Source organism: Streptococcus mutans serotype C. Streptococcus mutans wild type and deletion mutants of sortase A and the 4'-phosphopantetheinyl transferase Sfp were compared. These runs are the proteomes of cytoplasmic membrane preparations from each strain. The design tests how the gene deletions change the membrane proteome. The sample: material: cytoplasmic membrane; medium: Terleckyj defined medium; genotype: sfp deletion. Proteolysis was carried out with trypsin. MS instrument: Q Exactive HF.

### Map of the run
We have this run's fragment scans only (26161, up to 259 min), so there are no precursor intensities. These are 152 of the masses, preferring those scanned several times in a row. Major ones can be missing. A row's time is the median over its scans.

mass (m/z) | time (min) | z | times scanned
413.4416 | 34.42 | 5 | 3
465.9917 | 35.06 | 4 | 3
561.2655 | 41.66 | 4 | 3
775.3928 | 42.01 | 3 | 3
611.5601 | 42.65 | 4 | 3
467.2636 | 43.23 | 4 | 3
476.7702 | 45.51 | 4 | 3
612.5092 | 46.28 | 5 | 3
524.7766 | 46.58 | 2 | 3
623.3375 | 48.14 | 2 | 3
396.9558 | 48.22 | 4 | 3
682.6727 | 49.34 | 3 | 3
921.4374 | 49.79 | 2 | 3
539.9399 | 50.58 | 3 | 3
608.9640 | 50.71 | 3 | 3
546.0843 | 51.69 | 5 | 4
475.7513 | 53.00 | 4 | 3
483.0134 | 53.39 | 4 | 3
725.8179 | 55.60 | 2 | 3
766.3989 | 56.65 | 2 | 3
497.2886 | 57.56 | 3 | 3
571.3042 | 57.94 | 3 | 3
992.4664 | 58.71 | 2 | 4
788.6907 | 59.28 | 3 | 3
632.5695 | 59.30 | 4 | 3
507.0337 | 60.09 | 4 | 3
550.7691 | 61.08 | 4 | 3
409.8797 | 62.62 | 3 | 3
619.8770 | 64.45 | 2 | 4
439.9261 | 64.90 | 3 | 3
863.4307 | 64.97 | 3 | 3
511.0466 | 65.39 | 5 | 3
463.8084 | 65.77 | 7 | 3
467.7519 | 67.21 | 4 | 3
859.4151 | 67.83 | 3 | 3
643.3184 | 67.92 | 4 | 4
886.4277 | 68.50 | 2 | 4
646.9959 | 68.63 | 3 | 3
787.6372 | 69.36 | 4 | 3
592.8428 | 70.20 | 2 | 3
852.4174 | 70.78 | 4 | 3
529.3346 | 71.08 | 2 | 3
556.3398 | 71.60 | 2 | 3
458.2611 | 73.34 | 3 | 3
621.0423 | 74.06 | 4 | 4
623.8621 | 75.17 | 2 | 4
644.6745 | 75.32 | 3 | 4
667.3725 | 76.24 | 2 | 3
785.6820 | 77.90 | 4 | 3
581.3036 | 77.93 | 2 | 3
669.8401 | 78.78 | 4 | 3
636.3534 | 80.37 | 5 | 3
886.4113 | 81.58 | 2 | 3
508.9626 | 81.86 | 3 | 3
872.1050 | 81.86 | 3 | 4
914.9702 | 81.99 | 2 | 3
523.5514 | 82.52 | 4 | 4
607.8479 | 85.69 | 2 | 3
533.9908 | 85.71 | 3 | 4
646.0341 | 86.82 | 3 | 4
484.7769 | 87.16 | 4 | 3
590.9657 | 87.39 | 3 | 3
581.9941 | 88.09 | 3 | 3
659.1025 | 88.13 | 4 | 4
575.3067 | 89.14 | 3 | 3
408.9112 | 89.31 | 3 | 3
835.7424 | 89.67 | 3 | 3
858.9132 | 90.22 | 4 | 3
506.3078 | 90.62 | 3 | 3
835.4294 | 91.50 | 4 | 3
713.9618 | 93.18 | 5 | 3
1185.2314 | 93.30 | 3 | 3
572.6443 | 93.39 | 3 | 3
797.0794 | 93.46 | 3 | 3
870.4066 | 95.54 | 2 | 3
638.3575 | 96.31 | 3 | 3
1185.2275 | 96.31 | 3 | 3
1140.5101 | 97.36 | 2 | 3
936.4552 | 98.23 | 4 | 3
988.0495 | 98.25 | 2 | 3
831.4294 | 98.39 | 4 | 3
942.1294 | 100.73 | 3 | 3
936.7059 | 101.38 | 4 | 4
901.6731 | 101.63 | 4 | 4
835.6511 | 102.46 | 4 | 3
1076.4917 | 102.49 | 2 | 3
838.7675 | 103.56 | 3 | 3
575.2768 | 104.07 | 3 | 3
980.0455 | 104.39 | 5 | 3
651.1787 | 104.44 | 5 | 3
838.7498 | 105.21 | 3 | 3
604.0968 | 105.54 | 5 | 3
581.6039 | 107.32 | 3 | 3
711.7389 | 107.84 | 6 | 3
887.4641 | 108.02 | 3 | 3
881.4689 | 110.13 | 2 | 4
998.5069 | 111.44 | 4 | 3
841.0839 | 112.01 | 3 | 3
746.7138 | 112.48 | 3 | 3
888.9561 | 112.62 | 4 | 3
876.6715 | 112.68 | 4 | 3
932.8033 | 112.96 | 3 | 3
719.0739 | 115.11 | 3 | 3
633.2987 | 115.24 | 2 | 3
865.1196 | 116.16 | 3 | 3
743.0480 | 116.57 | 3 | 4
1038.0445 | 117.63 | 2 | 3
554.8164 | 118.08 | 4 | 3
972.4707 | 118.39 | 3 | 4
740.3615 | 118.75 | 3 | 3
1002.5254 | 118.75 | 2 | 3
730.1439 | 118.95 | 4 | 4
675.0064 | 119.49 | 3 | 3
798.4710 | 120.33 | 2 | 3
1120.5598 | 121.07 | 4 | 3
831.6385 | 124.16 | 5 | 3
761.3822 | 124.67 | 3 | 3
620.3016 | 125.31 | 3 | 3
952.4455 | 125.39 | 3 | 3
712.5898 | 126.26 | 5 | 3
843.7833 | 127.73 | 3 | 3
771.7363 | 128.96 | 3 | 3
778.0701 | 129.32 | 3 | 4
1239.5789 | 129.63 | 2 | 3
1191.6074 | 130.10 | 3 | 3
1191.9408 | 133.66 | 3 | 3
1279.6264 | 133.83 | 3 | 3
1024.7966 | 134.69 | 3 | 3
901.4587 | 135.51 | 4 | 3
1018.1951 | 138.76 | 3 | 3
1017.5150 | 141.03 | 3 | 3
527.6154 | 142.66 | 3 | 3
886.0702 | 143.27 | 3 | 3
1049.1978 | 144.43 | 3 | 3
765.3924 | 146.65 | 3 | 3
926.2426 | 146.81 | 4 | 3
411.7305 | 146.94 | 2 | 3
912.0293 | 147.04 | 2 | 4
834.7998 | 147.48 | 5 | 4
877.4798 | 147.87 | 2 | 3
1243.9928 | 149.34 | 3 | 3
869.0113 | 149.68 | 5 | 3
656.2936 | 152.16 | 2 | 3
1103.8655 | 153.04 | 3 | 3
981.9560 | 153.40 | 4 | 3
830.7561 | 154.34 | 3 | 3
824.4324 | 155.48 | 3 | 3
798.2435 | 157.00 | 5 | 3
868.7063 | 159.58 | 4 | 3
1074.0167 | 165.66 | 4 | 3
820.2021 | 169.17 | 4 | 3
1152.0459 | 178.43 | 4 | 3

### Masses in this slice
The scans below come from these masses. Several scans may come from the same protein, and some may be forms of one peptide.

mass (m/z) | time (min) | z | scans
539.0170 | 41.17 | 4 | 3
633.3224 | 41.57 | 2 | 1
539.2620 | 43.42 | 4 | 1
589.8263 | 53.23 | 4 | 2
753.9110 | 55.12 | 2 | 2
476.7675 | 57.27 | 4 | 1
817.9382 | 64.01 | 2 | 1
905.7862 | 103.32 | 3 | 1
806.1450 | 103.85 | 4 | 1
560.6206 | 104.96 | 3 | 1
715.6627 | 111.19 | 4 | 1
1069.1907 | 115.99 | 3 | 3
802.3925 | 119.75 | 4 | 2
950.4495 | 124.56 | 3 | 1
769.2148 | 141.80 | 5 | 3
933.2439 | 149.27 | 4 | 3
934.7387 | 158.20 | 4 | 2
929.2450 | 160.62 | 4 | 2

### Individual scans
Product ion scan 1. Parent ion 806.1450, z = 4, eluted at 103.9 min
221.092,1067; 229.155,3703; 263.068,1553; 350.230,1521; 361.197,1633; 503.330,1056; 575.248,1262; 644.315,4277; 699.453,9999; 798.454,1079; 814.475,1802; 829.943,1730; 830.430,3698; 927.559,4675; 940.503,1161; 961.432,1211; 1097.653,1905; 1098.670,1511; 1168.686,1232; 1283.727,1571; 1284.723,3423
Best candidate: NSSAGTGFNAANGEWVDM[+15.9949]IDAGIIDPVKVTR - 0.90
From: Chaperonin GroEL (groEL, Q8CWW6)
Ions assigned:
mz,ion
699.453,y6+
927.559,y8+
1097.653,y10+
814.475,y7+
829.943,y15++
1283.727,y12+
263.068,DM[+15.9949] internal
350.230,y6++
575.248,b7+
1168.686,y11+
503.330,y4+

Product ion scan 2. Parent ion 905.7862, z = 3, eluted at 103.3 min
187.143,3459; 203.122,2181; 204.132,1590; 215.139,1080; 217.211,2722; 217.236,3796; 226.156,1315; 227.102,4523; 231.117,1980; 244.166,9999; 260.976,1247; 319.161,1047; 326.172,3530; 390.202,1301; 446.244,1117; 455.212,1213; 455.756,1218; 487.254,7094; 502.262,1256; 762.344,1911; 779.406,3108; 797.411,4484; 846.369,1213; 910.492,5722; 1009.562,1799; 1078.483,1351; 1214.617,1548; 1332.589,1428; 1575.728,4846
Best candidate: VHTSTATVLVMPEVEEVEYEIDPK - 0.60
From: Peptide chain release factor 1 (prfA, Q8DU64), if the peptide is right
Ions assigned:
mz,ion
244.166,y2+
910.492,b9+
1575.728,y13+
227.102,PE internal
797.411,b8+
326.172,PEV internal
779.406,b8-H2O+
203.122,VM-CO internal
231.117,VM internal
1009.562,b10+
1332.589,y11-NH3+
226.156,y2-H2O+
390.202,b8-H2O++
455.756,b9++
455.212,PEVE internal
Likely also present: DTLKIPSDVTSGIVVLSTQSGMPADGK/3 at m/z 906.14, with y2+ 204.132, y3+ 319.161, y8+ 762.344, y11+ 1078.483, b12+ 1214.617

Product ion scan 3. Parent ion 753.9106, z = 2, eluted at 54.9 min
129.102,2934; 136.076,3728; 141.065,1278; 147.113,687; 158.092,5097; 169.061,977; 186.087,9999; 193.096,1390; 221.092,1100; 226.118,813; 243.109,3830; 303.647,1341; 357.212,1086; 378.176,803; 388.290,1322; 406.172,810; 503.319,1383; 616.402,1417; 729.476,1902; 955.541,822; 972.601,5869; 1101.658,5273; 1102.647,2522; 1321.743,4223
Best candidate: NAGYEGSVIIDKLK - 0.99
From: Chaperonin GroEL (groEL, Q8CWW6)
Ions assigned:
mz,ion
186.087,b2+
972.601,y9+
1101.658,y10+
158.092,a2+
1321.743,y12+
243.109,b3+
136.076,Y immonium
129.102,y1-H2O+
616.402,y5+
193.096,GY-CO internal
503.319,y4+
388.290,y3+
221.092,GY internal
357.212,IDK internal
169.061,b2-NH3+
406.172,b4+
378.176,a4+
147.113,y1+

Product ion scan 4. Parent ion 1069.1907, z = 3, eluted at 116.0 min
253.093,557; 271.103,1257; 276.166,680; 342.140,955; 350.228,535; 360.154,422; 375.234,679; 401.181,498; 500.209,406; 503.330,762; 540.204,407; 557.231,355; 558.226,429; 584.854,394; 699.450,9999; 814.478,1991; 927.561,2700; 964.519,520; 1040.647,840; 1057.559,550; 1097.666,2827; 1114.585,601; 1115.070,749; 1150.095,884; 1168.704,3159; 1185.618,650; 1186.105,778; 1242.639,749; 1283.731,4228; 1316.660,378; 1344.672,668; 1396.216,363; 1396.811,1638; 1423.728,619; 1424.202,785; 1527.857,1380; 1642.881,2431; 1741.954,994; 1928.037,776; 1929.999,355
Relative to scan 1, this peptide measures about 16.00 Da lighter. The peaks in common include that scan's y4+, y6+, y6++, y7+, y8+, y10+, y11+ and y12+.
Best candidate: NSSAGTGFNAANGEWVDMIDAGIIDPVKVTR - 0.99
From: Chaperonin GroEL (groEL, Q8CWW6)
Ions assigned:
mz,ion
699.450,y6+
1283.731,y12+
1168.704,y11+
1097.666,y10+
927.561,y8+
1642.881,y15+
814.478,y7+
1396.811,y13+
1527.857,y14+
271.103,b3-H2O+
1741.954,y16+
342.140,b4-H2O+
1150.095,y21++
1040.647,y9+
1928.037,y17+
503.330,y4+
1242.639,y23++
276.166,y2+
375.234,y3+
1344.672,y25++
1185.618,y22++
1423.728,y27++
1114.585,y20++
1057.559,y19++
350.228,y6++
964.519,y17++
401.181,WVD internal
360.154,b4+
500.209,b6-H2O+
584.854,y11++
557.231,b7-H2O+

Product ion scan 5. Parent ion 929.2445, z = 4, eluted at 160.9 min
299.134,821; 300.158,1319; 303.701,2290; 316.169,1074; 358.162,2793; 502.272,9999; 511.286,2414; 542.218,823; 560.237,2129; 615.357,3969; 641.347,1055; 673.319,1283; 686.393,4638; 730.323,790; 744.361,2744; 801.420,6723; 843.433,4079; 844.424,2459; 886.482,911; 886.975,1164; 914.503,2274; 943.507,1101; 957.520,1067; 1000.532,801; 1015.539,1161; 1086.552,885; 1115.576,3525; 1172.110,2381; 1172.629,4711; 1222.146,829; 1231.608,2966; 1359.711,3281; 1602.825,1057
Best candidate: AMLEDIAVLTGGTVITEDLGLELKDTTIDALGQAAR - 0.90
From: Chaperonin GroEL (groEL, Q8CWW6)
Ions assigned:
mz,ion
502.272,y5+
801.420,y8+
686.393,y7+
843.433,b8+
615.357,y6+
1115.576,y21++
1359.711,y13+
1231.608,y12+
358.162,LED internal
744.361,b7+
1172.110,y22++
914.503,y9+
560.237,b5+
673.319,b6+
1015.539,y10+
316.169,b3+
886.482,y17++
542.218,b5-H2O+
1000.532,y19++

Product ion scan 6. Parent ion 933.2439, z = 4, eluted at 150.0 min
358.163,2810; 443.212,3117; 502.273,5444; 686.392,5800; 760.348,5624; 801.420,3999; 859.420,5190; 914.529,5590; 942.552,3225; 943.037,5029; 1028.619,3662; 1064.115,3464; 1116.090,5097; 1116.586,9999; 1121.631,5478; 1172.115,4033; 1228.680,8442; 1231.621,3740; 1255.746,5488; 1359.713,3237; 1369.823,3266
Relative to scan 5, the neutral mass is about 16.00 Da heavier. The peaks in common include scan 5's y5+, y7+, y8+, y12+, y13+ and y22++. Moved by the same mass: scan 5's b7+ to 760.348, b8+ to 859.420.
Best candidate: AM[+15.9949]LEDIAVLTGGTVITEDLGLELKDTTIDALGQAAR - 0.90
From: Chaperonin GroEL (groEL, Q8CWW6)
Ions assigned:
mz,ion
1116.586,y11+
686.392,y7+
760.348,b7+
502.273,y5+
859.420,b8+
943.037,y18++
1172.115,y22++
801.420,y8+
1231.621,y12+
1359.713,y13+

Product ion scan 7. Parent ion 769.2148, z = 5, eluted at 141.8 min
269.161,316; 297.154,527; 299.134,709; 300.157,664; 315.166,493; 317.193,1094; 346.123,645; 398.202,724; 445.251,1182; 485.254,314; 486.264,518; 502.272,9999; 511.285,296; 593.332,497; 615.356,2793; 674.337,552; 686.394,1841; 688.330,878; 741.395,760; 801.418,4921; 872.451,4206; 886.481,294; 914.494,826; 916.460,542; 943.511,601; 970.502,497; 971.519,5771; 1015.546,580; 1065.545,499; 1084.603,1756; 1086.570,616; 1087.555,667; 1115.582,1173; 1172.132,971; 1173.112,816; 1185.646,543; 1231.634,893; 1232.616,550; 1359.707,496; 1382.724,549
Compared with scan 5, this peptide measures about 128.09 Da heavier. Recurring here: that scan's y7+, y9+, y10+, y12+, y13+, y17++, y21++ and y22++. Moved by the same mass: scan 5's b5+ to 688.330 (b6+ here), b6+ to 801.418 (b7+ here), b7+ to 872.451 (b8+ here), b8+ to 971.519 (b9+ here).
Best candidate: KAMLEDIAVLTGGTVITEDLGLELKDTTIDALGQAAR - 0.99
From: Chaperonin GroEL (groEL, Q8CWW6)
Ions assigned:
mz,ion
502.272,y5+
971.519,b9+
801.418,b7+
872.451,b8+
615.356,y6+
686.394,y7+
1084.603,b10+
445.251,y4+
1115.582,y21++
317.193,y3+
1172.132,y22++
1231.634,y12+
688.330,b6+
914.494,y9+
741.395,b15-H2O++
300.157,DIA internal
346.123,TED internal
1015.546,y10+
1382.724,b14-H2O+
1185.646,b11+
486.264,b9++
593.332,b11++
970.502,b19-H2O++
1359.707,y13+
315.166,GGTV internal
485.254,y5-NH3+
886.481,y17++

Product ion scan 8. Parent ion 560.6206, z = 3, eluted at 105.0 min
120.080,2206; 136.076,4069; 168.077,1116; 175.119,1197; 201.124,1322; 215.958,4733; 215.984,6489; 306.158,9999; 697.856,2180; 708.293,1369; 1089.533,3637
Best candidate: none found

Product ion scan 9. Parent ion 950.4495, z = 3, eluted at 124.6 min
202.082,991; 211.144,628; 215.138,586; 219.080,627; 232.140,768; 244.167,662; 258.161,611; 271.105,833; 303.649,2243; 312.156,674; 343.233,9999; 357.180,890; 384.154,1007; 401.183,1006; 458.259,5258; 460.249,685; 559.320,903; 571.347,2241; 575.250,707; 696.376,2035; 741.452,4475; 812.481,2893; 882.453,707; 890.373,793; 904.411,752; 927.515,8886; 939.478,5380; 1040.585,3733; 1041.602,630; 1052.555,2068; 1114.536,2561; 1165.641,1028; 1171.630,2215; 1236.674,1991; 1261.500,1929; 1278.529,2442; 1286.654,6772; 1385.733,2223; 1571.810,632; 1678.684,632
Compared with scan 4, this peptide measures about 356.22 Da lighter. Shifted by that mass: scan 4's y6+ to 343.233 (y3+ here), y7+ to 458.259 (y4+ here), y8+ to 571.347 (y5+ here), y10+ to 741.452 (y7+ here), y11+ to 812.481 (y8+ here).
Best candidate: NSSAGTGFNAANGEWVDMIDAGIIDPVK - 0.90
From: Chaperonin GroEL (groEL, Q8CWW6)
Ions assigned:
mz,ion
343.233,y3+
927.515,y9+
1286.654,y12+
458.259,y4+
741.452,y7+
1040.585,y10+
812.481,y8+
1278.529,b14+
571.347,y5+
1385.733,y13+
1171.630,y11+
1261.500,b14-NH3+
401.183,WVD internal
202.082,b2+
271.105,b3-H2O+
890.373,b10-NH3+
575.250,b7+
312.156,DPV internal
1678.684,b17+
1571.810,y14+

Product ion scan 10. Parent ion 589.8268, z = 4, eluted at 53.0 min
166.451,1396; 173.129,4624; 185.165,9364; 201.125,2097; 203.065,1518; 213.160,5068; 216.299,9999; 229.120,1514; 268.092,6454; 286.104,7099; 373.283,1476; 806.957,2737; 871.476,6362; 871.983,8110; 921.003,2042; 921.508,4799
Best candidate: DSTVIVEGSGGKEAVANRVNLIK - 0.60
From: Chaperonin GroEL (groEL, Q8CWW6), if the peptide is right
Ions assigned:
mz,ion
871.983,y17++ isotope
286.104,b3-H2O+
871.476,y17++
806.957,y16++
921.003,y18++
203.065,b2+
373.283,y3+

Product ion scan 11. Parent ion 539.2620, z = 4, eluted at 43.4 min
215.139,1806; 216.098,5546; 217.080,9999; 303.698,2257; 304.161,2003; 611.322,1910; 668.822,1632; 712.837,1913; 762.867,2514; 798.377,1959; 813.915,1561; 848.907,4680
Best candidate: SQIETATSDFDREKLQ[+0.9840]ER - 0.80
From: Chaperonin GroEL (groEL, Q8CWW6), if the peptide is right
Ions assigned:
mz,ion
216.098,b2+
848.907,y14++
762.867,y12++
304.161,y2+
798.377,y13++
611.322,y9++
668.822,y10++

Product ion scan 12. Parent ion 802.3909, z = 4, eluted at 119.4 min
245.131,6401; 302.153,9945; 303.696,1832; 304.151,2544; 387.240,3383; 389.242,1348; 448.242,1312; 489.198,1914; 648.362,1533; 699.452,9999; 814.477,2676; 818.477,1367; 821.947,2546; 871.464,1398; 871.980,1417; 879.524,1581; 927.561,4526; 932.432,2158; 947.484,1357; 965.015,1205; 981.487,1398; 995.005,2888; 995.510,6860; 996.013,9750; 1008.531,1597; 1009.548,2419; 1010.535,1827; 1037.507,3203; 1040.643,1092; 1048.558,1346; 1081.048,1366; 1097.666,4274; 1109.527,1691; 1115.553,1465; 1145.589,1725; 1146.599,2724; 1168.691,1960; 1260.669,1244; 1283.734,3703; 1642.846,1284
Best candidate: NSSAGTGFNAAN[+0.9840]GEWVDMIDAGIIDPVKVTR - 0.45; NSSAGTGFN[+0.9840]AANGEWVDMIDAGIIDPVKVTR - 0.10; N[+0.9840]SSAGTGFNAANGEWVDMIDAGIIDPVKVTR - 0.05
The peaks do not settle the modification site.
From: Chaperonin GroEL (groEL, Q8CWW6), if the peptide is right
Ions assigned (top candidate):
mz,ion
699.452,y6+
927.561,y8+
1097.666,y10+
1283.734,y12+
814.477,y7+
821.947,y15++
1168.691,y11+
871.464,y16++
1048.558,y19-H2O++
1040.643,y9+

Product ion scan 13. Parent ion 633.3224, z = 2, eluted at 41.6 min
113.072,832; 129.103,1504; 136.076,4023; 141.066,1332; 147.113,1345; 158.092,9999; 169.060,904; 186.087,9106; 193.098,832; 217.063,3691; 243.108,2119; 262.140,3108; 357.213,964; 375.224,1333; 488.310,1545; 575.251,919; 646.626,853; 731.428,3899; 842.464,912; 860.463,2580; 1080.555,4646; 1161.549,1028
Against scan 3, the neutral mass is about 241.18 Da lighter. Recurring here: scan 3's b2+, b3+ and y1+. Moved by the same mass: that scan's y4+ to 262.140 (y2+ here), y5+ to 375.224 (y3+ here), y9+ to 731.428 (y7+ here), y10+ to 860.463 (y8+ here), y12+ to 1080.555 (y10+ here).
Best candidate: NAGYEGSVIIDK - 0.99
From: Chaperonin GroEL (groEL, Q8CWW6)
Ions assigned:
mz,ion
158.092,a2+
186.087,b2+
1080.555,y10+
136.076,Y immonium
731.428,y7+
262.140,y2+
860.463,y8+
243.108,b3+
488.310,y4+
129.103,y1-H2O+
147.113,y1+
375.224,y3+
357.213,y3-H2O+
842.464,y8-H2O+
169.060,b2-NH3+

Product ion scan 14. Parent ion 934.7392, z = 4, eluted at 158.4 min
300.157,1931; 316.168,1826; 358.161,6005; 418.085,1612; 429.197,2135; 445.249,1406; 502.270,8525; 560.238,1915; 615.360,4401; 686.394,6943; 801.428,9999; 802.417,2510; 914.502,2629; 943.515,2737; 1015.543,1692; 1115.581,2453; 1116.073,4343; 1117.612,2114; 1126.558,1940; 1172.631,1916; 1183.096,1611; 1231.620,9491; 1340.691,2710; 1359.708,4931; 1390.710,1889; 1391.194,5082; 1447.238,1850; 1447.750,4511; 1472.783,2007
Best candidate: AMLEDIAVLTGGTVITEDLGLELKDTTIDALGQAAR with a sodium ion in place of a proton (+21.982 Da); the site is not settled - 0.40
From: Chaperonin GroEL (groEL, Q8CWW6), if the peptide is right
Ions assigned:
mz,ion
801.428,y8+
1231.620,y12+
502.270,y5+
686.394,y7+
358.161,LED internal
1359.708,y13+
1447.750,y28++ isotope
615.360,y6+
914.502,y9+
429.197,EDIA internal
1472.783,y14+
1126.558,y21++
560.238,b5+
1390.710,y27++
1447.238,y28++
316.168,b3+
1015.543,y10+
1183.096,y22++
445.249,y4+

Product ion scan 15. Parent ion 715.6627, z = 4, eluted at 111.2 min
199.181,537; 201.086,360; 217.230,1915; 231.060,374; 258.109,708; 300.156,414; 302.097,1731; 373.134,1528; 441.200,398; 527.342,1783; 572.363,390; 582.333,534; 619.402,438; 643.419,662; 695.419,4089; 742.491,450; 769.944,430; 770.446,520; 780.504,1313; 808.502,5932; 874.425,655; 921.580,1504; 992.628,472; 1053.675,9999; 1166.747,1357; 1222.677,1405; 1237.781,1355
Best candidate: TNRPLLIIADDVDGEALPTLVLNKIR - 0.90
From: Chaperonin GroEL (groEL, Q8CWW6)
Ions assigned:
mz,ion
1053.675,y9+
808.502,b7+
695.419,b6+
527.342,y9++
302.097,ADD internal
373.134,DGEA internal
921.580,b8+
1222.677,b11+
1166.747,y10+
1237.781,y11+
780.504,a7+
258.109,GEA internal
643.419,y5+
582.333,b5+
770.446,y14++ isotope
992.628,b9+
742.491,y6+
619.402,y11++
769.944,y14++
300.156,IAD internal
231.060,DD internal
201.086,EA internal

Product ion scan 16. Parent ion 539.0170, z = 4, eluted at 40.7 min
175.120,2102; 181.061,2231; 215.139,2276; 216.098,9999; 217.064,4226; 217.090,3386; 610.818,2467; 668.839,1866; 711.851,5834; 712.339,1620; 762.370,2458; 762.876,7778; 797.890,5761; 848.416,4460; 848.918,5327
Best candidate: SQIETATSDFDREKLQER - 0.90
From: Chaperonin GroEL (groEL, Q8CWW6)
Ions assigned:
mz,ion
216.098,b2+
711.851,y11++
797.890,y13++
848.918,y14++ isotope
848.416,y14++
610.818,y9++
762.370,y12++
175.120,y1+

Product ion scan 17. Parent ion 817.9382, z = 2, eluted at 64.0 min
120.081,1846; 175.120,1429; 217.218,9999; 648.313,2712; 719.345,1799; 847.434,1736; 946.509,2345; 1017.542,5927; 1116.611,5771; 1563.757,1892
Best candidate: GTFNVVAVKAPGFGDR - 0.90
From: Chaperonin GroEL (groEL, Q8CWW6)
Ions assigned:
mz,ion
1017.542,y10+
1116.611,y11+
648.313,y6+
946.509,y9+
120.081,F immonium
719.345,y7+
847.434,y8+
175.120,y1+

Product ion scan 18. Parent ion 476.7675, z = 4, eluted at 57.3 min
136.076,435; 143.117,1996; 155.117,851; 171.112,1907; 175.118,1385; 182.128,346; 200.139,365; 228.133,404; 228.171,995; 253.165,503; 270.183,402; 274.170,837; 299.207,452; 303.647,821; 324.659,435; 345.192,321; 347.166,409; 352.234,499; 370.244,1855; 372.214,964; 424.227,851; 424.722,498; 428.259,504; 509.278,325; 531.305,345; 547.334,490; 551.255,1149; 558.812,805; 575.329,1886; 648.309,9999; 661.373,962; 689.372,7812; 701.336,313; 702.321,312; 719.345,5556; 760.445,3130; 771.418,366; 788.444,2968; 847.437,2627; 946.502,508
Compared with scan 17, the neutral mass is about 269.18 Da heavier. The peaks in common include scan 17's y1+, y6+, y7+, y8+ and y9+.
Best candidate: IRGTFNVVAVKAPGFGDR - 0.99
From: Chaperonin GroEL (groEL, Q8CWW6)
Ions assigned:
mz,ion
648.309,y6+
689.372,b6+
719.345,y7+
760.445,a7+
788.444,b7+
847.437,y8+
143.117,VA-CO internal
171.112,VA internal
575.329,b5+
370.244,AVKA internal
175.118,y1+
551.255,y5+
228.171,VK internal
661.373,a6+
424.227,y8++
558.812,y11++
946.502,y9+
428.259,b4+
253.165,b2-NH3+
547.334,a5+
299.207,AVK internal
324.659,y6++
347.166,y3+
771.418,b7-NH3+
200.139,KA internal
509.278,y10++
345.192,b6++
701.336,y7-H2O+
702.321,y7-NH3+

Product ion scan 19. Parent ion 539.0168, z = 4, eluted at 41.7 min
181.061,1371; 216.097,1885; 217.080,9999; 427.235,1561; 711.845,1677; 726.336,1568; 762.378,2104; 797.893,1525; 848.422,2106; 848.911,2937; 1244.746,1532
The same precursor as scan 16. Recurring here: that scan's b2+, y11++, y12++, y13++ and y14++.
Best candidate: SQIETATSDFDREKLQER - 0.90
From: Chaperonin GroEL (groEL, Q8CWW6)
Ions assigned:
mz,ion
848.422,y14++
762.378,y12++
216.097,b2+
711.845,y11++
797.893,y13++

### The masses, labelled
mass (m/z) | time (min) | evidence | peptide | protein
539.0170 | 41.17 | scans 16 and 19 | SQIETATSDFDREKLQER | groEL
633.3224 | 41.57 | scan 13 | NAGYEGSVIIDK | groEL
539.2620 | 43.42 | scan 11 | SQIETATSDFDREKLQ[+0.9840]ER (uncertain) | groEL, if the peptide is right
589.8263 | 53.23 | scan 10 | DSTVIVEGSGGKEAVANRVNLIK (uncertain) | groEL, if the peptide is right
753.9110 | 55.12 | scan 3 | NAGYEGSVIIDKLK | groEL
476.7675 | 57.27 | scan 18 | IRGTFNVVAVKAPGFGDR | groEL
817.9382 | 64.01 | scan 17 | GTFNVVAVKAPGFGDR | groEL
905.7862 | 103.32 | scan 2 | VHTSTATVLVMPEVEEVEYEIDPK (uncertain) | prfA, if the peptide is right
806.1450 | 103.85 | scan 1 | NSSAGTGFNAANGEWVDM[+15.9949]IDAGIIDPVKVTR | groEL
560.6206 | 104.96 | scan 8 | unknown | -
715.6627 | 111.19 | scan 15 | TNRPLLIIADDVDGEALPTLVLNKIR | groEL
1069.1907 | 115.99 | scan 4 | NSSAGTGFNAANGEWVDMIDAGIIDPVKVTR | groEL
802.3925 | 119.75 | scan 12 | NSSAGTGFNAAN[+0.9840]GEWVDMIDAGIIDPVKVTR (only a guess) | groEL, if the peptide is right
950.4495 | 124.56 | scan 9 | NSSAGTGFNAANGEWVDMIDAGIIDPVK | groEL
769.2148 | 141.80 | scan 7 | KAMLEDIAVLTGGTVITEDLGLELKDTTIDALGQAAR | groEL
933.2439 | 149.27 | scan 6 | AM[+15.9949]LEDIAVLTGGTVITEDLGLELKDTTIDALGQAAR | groEL
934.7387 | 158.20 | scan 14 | AMLEDIAVLTGGTVITEDLGLELKDTTIDALGQAAR with a sodium ion in place of a proton (+21.982 Da); the site is not settled (only a guess) | groEL, if the peptide is right
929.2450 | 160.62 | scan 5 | AMLEDIAVLTGGTVITEDLGLELKDTTIDALGQAAR | groEL

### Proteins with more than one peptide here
- Scans 1, 3, 4, 5, 6, 7, 9, 13, 15, 16, 17, 18 and 19: 10 peptides of Chaperonin GroEL (groEL, Q8CWW6). These scans cover residues 241-282, 284-320, 349-366 and 454-498 of its 542 residues. Scans 10, 11, 12 and 14 may belong here too.